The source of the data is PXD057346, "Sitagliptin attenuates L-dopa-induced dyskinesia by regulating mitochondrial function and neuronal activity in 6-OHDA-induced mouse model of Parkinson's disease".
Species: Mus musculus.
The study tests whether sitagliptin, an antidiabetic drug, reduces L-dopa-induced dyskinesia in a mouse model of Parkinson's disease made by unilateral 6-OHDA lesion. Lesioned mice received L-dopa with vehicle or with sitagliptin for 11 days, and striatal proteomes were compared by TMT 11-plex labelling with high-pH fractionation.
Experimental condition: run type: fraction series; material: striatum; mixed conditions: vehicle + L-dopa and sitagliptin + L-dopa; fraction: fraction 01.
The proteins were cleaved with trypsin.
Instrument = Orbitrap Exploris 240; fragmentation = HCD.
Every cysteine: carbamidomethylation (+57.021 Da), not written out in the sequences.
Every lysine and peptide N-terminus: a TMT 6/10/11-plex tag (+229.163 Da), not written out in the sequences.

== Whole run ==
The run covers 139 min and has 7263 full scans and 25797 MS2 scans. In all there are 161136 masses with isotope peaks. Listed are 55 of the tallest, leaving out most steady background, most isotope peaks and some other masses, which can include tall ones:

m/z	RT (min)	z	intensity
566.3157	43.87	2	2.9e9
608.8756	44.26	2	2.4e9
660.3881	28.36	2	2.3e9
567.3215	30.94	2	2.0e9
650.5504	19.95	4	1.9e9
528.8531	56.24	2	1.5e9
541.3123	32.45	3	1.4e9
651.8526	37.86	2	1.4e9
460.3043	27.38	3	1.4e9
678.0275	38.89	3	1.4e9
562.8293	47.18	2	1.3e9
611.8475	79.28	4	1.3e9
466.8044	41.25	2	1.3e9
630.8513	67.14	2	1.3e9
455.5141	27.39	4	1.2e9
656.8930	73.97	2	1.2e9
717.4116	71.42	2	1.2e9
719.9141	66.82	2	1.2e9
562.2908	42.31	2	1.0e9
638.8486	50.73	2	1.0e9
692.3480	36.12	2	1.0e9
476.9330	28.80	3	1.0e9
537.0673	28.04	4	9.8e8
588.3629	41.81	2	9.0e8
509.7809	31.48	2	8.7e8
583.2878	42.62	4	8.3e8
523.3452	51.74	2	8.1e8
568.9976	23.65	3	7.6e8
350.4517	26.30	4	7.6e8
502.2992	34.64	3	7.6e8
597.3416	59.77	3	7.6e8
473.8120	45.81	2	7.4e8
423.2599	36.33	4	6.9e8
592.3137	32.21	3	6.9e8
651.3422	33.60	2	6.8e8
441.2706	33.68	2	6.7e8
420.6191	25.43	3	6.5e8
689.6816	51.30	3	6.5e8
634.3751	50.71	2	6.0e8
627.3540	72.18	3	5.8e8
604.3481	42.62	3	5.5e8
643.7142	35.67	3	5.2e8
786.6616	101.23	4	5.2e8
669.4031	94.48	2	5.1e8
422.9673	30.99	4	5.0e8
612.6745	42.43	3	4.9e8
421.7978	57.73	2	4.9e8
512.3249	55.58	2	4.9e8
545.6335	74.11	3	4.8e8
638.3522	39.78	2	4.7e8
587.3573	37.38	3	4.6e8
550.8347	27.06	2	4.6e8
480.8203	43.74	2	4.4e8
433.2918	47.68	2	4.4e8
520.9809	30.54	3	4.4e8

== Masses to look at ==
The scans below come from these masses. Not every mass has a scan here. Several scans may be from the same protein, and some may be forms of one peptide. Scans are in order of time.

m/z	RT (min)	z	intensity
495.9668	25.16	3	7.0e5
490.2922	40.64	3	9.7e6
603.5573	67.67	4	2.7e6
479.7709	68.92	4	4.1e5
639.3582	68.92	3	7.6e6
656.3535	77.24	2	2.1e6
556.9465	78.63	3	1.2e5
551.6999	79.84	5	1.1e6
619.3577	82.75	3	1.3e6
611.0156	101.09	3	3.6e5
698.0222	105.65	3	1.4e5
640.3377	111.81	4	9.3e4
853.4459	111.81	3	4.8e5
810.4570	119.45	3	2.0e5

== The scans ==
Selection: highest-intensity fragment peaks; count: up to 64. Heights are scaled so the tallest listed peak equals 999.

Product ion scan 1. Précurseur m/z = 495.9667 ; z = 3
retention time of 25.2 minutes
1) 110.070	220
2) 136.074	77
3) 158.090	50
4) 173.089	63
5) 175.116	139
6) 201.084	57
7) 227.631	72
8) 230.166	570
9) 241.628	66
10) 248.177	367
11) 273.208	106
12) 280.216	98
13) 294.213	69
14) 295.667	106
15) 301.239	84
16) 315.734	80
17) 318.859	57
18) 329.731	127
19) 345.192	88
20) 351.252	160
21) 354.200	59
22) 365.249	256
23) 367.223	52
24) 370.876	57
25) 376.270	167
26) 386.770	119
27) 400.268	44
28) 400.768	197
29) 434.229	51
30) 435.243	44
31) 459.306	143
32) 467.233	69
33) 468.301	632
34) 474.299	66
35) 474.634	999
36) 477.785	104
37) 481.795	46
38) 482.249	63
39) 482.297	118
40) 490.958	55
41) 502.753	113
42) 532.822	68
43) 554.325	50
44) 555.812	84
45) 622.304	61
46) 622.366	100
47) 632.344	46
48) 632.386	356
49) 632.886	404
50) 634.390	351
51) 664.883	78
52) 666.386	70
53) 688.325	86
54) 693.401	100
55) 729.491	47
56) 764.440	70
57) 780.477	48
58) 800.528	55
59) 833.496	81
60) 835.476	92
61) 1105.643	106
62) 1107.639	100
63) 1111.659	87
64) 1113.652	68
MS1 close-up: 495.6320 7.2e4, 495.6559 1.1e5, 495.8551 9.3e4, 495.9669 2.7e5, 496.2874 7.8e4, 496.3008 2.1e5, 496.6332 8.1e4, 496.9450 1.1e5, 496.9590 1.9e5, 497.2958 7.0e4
Possible peptides:
1) KAAAYM[+15.9949]K (highly likely)
Protein: Protein phosphatase 1 regulatory subunit 21 (Ppp1r21, Q3TDD9)
Peak identities:
- imm(Y), 136.07
- whole tag, 230.17
- b1++, 294.21
- b2++, 329.73
- b3++, 365.25
- y1+, 376.27
- b4++, 400.77
- y2-CH4SO+, 459.31
- parent-CH4SO+++, 474.63
- b5++, 482.30
- b6++, 555.81
- y3-CH4SO+, 622.37
- y4-CH4SO+, 693.40
- b3+, 729.49
- y5-CH4SO+, 764.44
- b4+, 800.53
- y6-CH4SO+, 835.48

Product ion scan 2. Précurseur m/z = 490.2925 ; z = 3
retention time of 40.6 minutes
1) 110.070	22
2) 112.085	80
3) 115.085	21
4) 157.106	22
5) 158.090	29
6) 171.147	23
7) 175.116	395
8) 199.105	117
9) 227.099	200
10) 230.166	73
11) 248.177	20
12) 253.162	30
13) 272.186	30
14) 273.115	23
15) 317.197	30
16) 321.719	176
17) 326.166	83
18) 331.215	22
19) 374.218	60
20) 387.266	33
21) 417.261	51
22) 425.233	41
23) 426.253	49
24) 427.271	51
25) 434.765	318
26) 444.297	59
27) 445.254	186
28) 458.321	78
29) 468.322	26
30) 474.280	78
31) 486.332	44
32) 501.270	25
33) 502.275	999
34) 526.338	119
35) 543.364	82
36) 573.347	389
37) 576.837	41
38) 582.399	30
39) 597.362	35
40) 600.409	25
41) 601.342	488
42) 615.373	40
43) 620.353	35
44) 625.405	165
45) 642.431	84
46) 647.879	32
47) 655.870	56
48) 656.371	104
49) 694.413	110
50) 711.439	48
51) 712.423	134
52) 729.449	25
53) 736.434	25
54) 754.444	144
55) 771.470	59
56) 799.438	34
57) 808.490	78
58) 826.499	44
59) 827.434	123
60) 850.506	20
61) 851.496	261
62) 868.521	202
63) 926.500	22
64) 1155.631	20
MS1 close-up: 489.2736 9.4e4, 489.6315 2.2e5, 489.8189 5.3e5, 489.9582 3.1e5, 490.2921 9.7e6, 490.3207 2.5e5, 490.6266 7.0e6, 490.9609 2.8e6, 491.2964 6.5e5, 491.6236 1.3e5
Possible peptides:
1) SGAGVPEVVLRR (almost certain)
Protein: Nicastrin (Ncstn, P57716)
Peak identities:
- imm(R-NH3), 112.09
- y1-H2O+, 157.11
- y1-NH3+, 158.09
- y1+, 175.12
- int. PE-CO, 199.11
- int. PE, 227.10
- whole tag, 230.17
- y4++, 272.19
- b1+, 317.20
- y5++, 321.72
- int. VPE, 326.17
- y2+, 331.22
- b2+, 374.22
- a3+, 417.26
- int. VPEV, 425.23
- y7-NH3++, 426.25
- y3-NH3+, 427.27
- y7++, 434.77
- y3+, 444.30
- b3+, 445.25
- int. VVLR, 468.32
- a4+, 474.28
- b4+, 502.28
- y4-NH3+, 526.34
- y4+, 543.36
- a5+, 573.35
- y11++, 576.84
- b5+, 601.34
- y5-NH3+, 625.41
- y5+, 642.43
- b11++, 647.88
- int. PEVVLR, 694.41
- y6-NH3+, 754.44
- y6+, 771.47
- a7+, 799.44
- b7+, 827.43
- y7-H2O+, 850.51
- y7-NH3+, 851.50
- y7+, 868.52
- b8+, 926.50

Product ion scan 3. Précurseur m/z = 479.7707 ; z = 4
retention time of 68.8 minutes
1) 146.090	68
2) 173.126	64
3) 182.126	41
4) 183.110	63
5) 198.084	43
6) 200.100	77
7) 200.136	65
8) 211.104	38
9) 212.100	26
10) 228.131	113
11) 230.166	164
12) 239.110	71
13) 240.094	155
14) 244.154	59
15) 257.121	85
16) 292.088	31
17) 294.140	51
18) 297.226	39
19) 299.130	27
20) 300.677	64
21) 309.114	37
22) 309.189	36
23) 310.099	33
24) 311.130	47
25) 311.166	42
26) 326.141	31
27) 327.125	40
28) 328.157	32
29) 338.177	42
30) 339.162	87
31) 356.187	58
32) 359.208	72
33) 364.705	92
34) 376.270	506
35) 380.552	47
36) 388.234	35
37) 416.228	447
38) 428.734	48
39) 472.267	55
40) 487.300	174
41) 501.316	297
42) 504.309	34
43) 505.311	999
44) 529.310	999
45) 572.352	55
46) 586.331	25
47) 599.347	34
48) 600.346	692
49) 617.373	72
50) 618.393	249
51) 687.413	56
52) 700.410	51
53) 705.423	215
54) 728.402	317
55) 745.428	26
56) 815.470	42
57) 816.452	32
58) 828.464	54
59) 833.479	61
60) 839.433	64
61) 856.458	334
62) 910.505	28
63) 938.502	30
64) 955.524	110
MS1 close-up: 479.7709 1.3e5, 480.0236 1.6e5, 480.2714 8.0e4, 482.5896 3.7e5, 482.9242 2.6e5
Possible peptides:
1) EGLAQQVQQSLEK (almost certain)
Protein: Protein phosphatase 1 regulatory subunit 21 (Ppp1r21, Q3TDD9)
Peak identities:
- int. AQ, 200.10
- int. QV-CO, 200.14
- int. QV, 228.13
- whole tag, 230.17
- y2-H2O++, 244.15
- int. QQ, 257.12
- int. AQQ, 328.16
- int. QQV, 356.19
- b1+, 359.21
- y1+, 376.27
- a2+, 388.23
- b2+, 416.23
- y6-H2O++, 472.27
- y2-H2O+, 487.30
- a3+, 501.32
- y2+, 505.31
- b3+, 529.31
- a4+, 572.35
- b4+, 600.35
- y3+, 618.39
- y4-H2O+, 687.41
- a5+, 700.41
- y4+, 705.42
- b5+, 728.40
- y5-H2O+, 815.47
- y5-NH3+, 816.45
- a6+, 828.46
- y5+, 833.48
- b6-NH3+, 839.43
- b6+, 856.46
- b7-NH3+, 938.50
- b7+, 955.52

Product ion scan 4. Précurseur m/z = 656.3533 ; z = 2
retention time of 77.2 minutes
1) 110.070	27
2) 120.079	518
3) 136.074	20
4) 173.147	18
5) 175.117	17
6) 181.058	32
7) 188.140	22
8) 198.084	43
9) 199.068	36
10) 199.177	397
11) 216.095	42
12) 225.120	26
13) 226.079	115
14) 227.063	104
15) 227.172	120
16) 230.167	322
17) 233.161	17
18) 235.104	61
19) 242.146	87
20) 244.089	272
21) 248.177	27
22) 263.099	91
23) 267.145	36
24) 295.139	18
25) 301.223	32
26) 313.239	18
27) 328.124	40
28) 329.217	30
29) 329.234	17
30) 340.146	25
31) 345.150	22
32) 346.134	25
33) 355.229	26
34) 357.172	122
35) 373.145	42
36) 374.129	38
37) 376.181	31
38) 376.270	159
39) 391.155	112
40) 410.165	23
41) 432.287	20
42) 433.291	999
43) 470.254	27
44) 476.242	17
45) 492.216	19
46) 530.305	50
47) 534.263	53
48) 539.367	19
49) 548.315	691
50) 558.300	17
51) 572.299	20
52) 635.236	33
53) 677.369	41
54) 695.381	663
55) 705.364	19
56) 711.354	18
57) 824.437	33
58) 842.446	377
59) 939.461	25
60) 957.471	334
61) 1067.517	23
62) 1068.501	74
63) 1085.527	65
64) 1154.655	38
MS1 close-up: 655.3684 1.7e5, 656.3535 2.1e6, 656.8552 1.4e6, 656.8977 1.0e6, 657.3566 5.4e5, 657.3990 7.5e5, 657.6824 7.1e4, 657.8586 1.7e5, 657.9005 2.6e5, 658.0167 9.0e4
Possible peptides: no peptide assigned

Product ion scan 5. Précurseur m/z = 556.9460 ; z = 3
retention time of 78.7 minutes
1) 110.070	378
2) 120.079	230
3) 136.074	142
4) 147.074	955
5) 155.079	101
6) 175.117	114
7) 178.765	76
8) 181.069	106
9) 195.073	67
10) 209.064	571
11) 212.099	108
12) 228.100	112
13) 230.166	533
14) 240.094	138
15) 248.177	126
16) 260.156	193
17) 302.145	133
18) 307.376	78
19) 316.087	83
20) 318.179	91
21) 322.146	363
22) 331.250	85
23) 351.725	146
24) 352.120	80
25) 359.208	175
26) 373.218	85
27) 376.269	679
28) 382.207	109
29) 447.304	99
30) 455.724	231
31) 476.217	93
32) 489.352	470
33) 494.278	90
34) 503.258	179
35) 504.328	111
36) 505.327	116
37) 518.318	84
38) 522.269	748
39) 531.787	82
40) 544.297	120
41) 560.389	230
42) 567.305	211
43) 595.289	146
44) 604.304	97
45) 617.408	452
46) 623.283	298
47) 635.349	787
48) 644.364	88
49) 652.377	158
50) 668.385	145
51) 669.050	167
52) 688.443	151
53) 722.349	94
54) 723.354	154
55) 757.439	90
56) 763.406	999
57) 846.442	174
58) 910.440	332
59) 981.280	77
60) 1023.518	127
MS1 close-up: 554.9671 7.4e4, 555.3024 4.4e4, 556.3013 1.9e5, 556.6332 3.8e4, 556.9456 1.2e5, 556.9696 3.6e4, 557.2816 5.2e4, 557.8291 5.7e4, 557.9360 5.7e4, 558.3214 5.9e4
Possible peptides:
1) EYLQM[+15.9949]LQNGSLQ (almost certain)
Protein: Cysteine--tRNA ligase, cytoplasmic (Cars1, Q9ER72)
Peak identities:
- imm(Y), 136.07
- y1+, 147.07
- whole tag, 230.17
- y2+, 260.16
- b1+, 359.21
- a2+, 494.28
- b2+, 522.27
- b3+, 635.35
- b4+, 763.41
- b5-CH4SO+, 846.44
- b5+, 910.44
- b6+, 1023.52

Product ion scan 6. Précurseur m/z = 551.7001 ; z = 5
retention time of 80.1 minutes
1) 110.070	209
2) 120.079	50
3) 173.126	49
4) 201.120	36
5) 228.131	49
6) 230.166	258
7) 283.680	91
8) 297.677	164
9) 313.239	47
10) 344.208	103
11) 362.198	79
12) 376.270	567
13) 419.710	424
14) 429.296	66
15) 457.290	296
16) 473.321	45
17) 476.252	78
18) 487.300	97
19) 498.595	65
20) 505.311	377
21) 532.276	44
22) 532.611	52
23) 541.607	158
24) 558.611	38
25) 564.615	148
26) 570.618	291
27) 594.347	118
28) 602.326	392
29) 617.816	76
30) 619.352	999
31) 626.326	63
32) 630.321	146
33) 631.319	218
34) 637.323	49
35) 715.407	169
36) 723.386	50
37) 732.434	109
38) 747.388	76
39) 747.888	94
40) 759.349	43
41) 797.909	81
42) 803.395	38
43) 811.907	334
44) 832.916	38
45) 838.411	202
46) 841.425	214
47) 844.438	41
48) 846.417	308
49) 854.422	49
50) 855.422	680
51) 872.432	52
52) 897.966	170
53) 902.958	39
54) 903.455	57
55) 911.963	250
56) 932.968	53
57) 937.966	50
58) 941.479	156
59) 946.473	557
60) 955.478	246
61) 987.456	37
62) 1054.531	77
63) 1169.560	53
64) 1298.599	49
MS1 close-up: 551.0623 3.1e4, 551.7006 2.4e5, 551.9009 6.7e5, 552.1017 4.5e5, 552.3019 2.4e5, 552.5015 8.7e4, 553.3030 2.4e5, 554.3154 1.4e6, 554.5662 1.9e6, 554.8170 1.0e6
Possible peptides:
1) NLHEDLSGRLEESLSIINEK (almost certain)
Protein: Protein phosphatase 1 regulatory subunit 21 (Ppp1r21, Q3TDD9)
Peak identities:
- imm(H), 110.07
- int. LS-CO, 173.13
- int. LS, 201.12
- int. IN, 228.13
- whole tag, 230.17
- b3++, 297.68
- b1+, 344.21
- b4++, 362.20
- y1+, 376.27
- b5++, 419.71
- a2+, 429.30
- b2+, 457.29
- b6++, 476.25
- y2-H2O+, 487.30
- b11+++, 498.60
- y2+, 505.31
- b12+++, 541.61
- b13+++, 570.62
- b3+, 594.35
- y3-NH3+, 602.33
- b9-NH3++, 617.82
- y3+, 619.35
- b9++, 626.33
- b15+++, 637.32
- y4-NH3+, 715.41
- b4+, 723.39
- y4+, 732.43
- b11++, 747.39
- b11++ 13C, 747.89
- b12-NH3++, 803.40
- b12++, 811.91
- b5+, 838.41
- b13-H2O++, 846.42
- b13++, 855.42
- b14-H2O++, 902.96
- b14-NH3++, 903.46
- b14++, 911.96
- b15-H2O++, 946.47
- b15++, 955.48

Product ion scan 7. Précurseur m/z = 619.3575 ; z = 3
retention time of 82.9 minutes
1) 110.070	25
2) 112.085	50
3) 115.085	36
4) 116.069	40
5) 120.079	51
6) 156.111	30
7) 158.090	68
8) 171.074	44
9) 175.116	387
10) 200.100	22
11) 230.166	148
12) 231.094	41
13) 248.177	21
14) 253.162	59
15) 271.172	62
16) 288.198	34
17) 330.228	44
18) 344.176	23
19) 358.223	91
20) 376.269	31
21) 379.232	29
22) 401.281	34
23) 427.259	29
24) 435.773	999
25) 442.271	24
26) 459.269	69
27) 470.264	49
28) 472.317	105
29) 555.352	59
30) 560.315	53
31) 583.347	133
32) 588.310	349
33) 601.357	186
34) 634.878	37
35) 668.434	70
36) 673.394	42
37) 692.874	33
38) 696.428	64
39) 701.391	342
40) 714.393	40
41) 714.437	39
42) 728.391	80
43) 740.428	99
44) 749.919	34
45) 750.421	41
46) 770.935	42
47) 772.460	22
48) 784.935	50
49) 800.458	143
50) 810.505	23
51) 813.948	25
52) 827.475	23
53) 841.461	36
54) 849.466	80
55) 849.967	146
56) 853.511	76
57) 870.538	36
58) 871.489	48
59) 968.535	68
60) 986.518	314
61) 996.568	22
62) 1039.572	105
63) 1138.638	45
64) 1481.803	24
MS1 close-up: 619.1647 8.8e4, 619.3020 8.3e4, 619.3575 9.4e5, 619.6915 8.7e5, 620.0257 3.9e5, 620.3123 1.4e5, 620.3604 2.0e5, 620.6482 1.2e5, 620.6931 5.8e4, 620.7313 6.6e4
Possible peptides:
1) QTELVADLREAILR (almost certain)
Protein: Small G protein signaling modulator 3 (Sgsm3, Q8VCZ6)
Peak identities:
- imm(R-NH3), 112.09
- y1-NH3+, 158.09
- y1+, 175.12
- whole tag, 230.17
- int. TE, 231.09
- y2-NH3+, 271.17
- y2+, 288.20
- a1+, 330.23
- int. TEL, 344.18
- b1+, 358.22
- y6++, 379.23
- y3+, 401.28
- y7-NH3++, 427.26
- y7++, 435.77
- b2+, 459.27
- int. LREA, 470.26
- y4+, 472.32
- a3+, 560.32
- y5-H2O+, 583.35
- b3+, 588.31
- y5+, 601.36
- y11++, 634.88
- a4+, 673.39
- b10++, 692.87
- b4+, 701.39
- b11++, 728.39
- y6-NH3+, 740.43
- y13++, 749.92
- y13++ 13C, 750.42
- a5+, 772.46
- b12++, 784.94
- b5+, 800.46
- y7-NH3+, 853.51
- y7+, 870.54
- b6+, 871.49
- y8-NH3+, 968.54
- b7+, 986.52
- y9-NH3+, 1039.57
- y10-NH3+, 1138.64
- y13-NH3+, 1481.80

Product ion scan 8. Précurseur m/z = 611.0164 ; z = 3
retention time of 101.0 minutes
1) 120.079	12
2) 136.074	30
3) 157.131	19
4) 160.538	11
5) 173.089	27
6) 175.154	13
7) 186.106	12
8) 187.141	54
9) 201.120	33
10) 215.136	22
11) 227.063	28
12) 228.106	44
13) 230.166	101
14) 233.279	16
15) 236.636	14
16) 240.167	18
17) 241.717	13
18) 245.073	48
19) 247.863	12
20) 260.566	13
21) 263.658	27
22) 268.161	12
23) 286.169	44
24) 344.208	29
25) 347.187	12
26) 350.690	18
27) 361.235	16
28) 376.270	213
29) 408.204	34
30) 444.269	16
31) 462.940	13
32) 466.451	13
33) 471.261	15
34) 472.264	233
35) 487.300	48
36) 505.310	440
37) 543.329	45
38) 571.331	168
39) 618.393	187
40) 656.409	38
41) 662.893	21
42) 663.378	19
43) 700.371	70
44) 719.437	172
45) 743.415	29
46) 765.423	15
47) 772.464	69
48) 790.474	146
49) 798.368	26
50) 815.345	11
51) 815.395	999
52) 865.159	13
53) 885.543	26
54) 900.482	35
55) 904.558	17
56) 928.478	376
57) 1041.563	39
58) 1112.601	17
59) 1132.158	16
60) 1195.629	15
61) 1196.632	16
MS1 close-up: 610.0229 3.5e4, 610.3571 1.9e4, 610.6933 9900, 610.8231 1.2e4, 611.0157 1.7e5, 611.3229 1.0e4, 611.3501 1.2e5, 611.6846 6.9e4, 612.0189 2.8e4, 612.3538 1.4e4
Possible peptides:
1) NQVEDLLATLEK (almost certain)
Protein: Nicastrin (Ncstn, P57716)
Peak identities:
- int. AT, 173.09
- int. TL-CO, 187.14
- int. TL, 215.14
- int. ED-H2O, 227.06
- whole tag, 230.17
- int. ED, 245.07
- int. LAT-H2O, 268.16
- int. LAT, 286.17
- b1+, 344.21
- y1+, 376.27
- a2+, 444.27
- b2+, 472.26
- y2-H2O+, 487.30
- y2+, 505.31
- b3+, 571.33
- y3+, 618.39
- b4+, 700.37
- y4+, 719.44
- y5-H2O+, 772.46
- y5+, 790.47
- b5-NH3+, 798.37
- b5+, 815.40
- y6-H2O+, 885.54
- a6+, 900.48
- b6+, 928.48
- b7+, 1041.56
- b8+, 1112.60
- b9-H2O+, 1195.63
- b9-H2O+ 13C, 1196.63

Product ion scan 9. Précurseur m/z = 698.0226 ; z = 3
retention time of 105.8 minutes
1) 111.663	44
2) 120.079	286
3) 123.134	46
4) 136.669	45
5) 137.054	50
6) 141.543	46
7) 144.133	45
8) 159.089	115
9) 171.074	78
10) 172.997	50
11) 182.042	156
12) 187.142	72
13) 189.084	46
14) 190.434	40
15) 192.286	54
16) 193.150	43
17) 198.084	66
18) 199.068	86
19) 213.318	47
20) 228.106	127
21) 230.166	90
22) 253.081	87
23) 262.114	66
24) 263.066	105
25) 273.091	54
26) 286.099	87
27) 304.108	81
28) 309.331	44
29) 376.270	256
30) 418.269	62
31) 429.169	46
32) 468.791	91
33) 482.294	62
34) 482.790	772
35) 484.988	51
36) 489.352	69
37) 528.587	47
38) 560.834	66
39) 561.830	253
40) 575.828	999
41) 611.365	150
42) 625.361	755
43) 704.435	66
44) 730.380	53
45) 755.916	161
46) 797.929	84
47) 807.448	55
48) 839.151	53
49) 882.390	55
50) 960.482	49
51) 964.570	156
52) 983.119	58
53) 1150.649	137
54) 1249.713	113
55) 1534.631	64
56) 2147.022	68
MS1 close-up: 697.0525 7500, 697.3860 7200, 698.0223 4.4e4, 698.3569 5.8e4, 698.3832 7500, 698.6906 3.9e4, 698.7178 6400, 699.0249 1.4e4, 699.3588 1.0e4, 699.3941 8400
Possible peptides:
1) KFTEWVFNTIDM[+15.9949]S (almost certain)
Protein: Signal-induced proliferation-associated 1-like protein 1 (Sipa1l1, Q8C0T5)
Peak identities:
- imm(F), 120.08
- imm(W), 159.09
- y2-CH4SO+, 189.08
- whole tag, 230.17
- y2+, 253.08
- int. FN, 262.11
- int. DM[+15.9949], 263.07
- y3-CH4SO+, 304.11
- b3++, 418.27
- b4++, 482.79
- b5++, 575.83
- b6++, 625.36
- b8++, 755.92
- b9-NH3++, 797.93
- b4+, 964.57
- b5+, 1150.65
- b6+, 1249.71

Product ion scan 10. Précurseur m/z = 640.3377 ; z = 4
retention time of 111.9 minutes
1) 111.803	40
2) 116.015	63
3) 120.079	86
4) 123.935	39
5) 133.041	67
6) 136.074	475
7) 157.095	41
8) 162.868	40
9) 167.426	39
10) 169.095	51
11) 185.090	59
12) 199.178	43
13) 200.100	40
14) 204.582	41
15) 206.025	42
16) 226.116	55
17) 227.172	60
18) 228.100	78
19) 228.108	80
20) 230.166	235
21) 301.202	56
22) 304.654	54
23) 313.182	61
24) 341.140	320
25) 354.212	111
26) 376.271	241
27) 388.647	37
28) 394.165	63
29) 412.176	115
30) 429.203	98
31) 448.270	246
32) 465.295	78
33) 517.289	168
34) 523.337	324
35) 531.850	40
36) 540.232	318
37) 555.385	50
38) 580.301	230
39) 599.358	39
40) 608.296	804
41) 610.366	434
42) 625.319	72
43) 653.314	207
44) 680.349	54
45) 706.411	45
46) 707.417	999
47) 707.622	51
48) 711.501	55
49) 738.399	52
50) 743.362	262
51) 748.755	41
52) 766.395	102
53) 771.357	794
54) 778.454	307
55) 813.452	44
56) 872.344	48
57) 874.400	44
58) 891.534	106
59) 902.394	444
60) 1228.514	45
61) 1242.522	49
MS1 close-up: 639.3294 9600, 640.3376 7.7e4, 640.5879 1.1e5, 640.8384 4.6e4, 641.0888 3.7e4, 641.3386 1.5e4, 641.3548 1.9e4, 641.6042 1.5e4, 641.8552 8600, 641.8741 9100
Possible peptides:
1) AFCYMPAGDAQLLLAPSFK (almost certain)
Protein: Leucine-rich repeat LGI family member 3 (Lgi3, Q8K406)
Peak identities:
- imm(F), 120.08
- imm(C(cam)), 133.04
- imm(Y), 136.07
- int. PS-CO, 157.10
- int. PA, 169.10
- int. PS, 185.09
- int. LL-CO, 199.18
- int. AQ, 200.10
- int. PAG, 226.12
- int. LL, 227.17
- whole tag, 230.17
- b1+, 301.20
- int. AQL, 313.18
- int. PAGD, 341.14
- y4++, 354.21
- y1+, 376.27
- int. PAGDA, 412.18
- b2+, 448.27
- y2+, 523.34
- int. PAGDAQ, 540.23
- a3+, 580.30
- b3+, 608.30
- y3+, 610.37
- y4+, 707.42
- a4+, 743.36
- b4+, 771.36
- y5+, 778.45
- a5+, 874.40
- y6+, 891.53
- b5+, 902.39
- b9+, 1242.52

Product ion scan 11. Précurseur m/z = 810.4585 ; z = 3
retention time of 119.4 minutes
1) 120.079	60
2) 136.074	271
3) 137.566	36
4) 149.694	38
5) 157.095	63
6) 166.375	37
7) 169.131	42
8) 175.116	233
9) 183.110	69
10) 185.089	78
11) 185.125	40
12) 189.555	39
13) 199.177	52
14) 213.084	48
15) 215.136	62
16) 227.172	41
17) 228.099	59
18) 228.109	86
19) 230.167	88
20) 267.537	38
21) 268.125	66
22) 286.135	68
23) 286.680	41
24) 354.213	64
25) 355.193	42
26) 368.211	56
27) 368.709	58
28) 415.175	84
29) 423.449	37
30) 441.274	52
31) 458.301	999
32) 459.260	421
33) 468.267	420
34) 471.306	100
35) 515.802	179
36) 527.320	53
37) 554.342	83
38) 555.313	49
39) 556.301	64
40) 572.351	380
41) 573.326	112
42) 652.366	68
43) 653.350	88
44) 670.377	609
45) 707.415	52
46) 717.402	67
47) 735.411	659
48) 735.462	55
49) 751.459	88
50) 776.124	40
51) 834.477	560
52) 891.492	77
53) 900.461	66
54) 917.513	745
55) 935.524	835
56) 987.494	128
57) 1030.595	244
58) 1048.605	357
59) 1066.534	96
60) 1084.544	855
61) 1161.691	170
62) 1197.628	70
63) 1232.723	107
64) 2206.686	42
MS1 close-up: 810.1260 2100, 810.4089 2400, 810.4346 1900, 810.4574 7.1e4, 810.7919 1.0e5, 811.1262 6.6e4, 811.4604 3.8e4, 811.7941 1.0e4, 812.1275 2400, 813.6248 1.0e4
Possible peptides:
1) LQTYVTLLALPSTEPDGLLR (almost certain)
Protein: Protein phosphatase 1 regulatory subunit 21 (Ppp1r21, Q3TDD9)
Peak identities:
- imm(Y), 136.07
- int. PS-CO, 157.10
- y1+, 175.12
- int. PS, 185.09
- int. LA, 185.13
- int. LL-CO, 199.18
- int. PD, 213.08
- int. TL, 215.14
- int. LL, 227.17
- whole tag, 230.17
- int. PST-H2O, 268.13
- int. PST, 286.14
- int. PSTE, 415.18
- y4-NH3+, 441.27
- y4+, 458.30
- b2+, 471.31
- b3-H2O+, 554.34
- y5-H2O+, 555.31
- y5-NH3+, 556.30
- b3+, 572.35
- y5+, 573.33
- y6-H2O+, 652.37
- y6-NH3+, 653.35
- y6+, 670.38
- a4+, 707.42
- b4-H2O+, 717.40
- b4+, 735.41
- b5+, 834.48
- y8+, 900.46
- b6-H2O+, 917.51
- b6+, 935.52
- y9+, 987.49
- b7-H2O+, 1030.60
- b7+, 1048.61
- y10-H2O+, 1066.53
- y10+, 1084.54
- b8+, 1161.69
- y11+, 1197.63
- b9+, 1232.72

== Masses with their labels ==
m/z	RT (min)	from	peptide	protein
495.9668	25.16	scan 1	KAAAYM[+15.9949]K	Ppp1r21
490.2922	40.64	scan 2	SGAGVPEVVLRR	Ncstn
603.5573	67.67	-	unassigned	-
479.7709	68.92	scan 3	EGLAQQVQQSLEK	Ppp1r21
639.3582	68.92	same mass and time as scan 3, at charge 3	EGLAQQVQQSLEK	Ppp1r21
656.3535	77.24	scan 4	unassigned	-
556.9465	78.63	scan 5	EYLQM[+15.9949]LQNGSLQ	Cars1
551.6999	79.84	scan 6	NLHEDLSGRLEESLSIINEK	Ppp1r21
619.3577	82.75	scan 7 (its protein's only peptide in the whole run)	QTELVADLREAILR	Sgsm3 (rests on one peptide)
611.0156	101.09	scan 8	NQVEDLLATLEK	Ncstn
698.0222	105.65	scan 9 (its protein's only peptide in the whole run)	KFTEWVFNTIDM[+15.9949]S	Sipa1l1 (rests on one peptide)
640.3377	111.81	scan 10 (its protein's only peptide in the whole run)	AFCYMPAGDAQLLLAPSFK	Lgi3 (rests on one peptide)
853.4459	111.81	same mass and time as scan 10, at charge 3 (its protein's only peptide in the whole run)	AFCYMPAGDAQLLLAPSFK	Lgi3 (rests on one peptide)
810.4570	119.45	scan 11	LQTYVTLLALPSTEPDGLLR	Ppp1r21

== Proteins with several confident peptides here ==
- Scans 1, 3, 6 and 11: 4 peptides of Protein phosphatase 1 regulatory subunit 21 (Ppp1r21, Q3TDD9). These scans cover residues 206-225, 398-417, 523-529 and 559-571 of its 780 residues.
- Scans 2 and 8: 2 peptides of Nicastrin (Ncstn, P57716). These scans cover residues 391-414 of its 708 residues.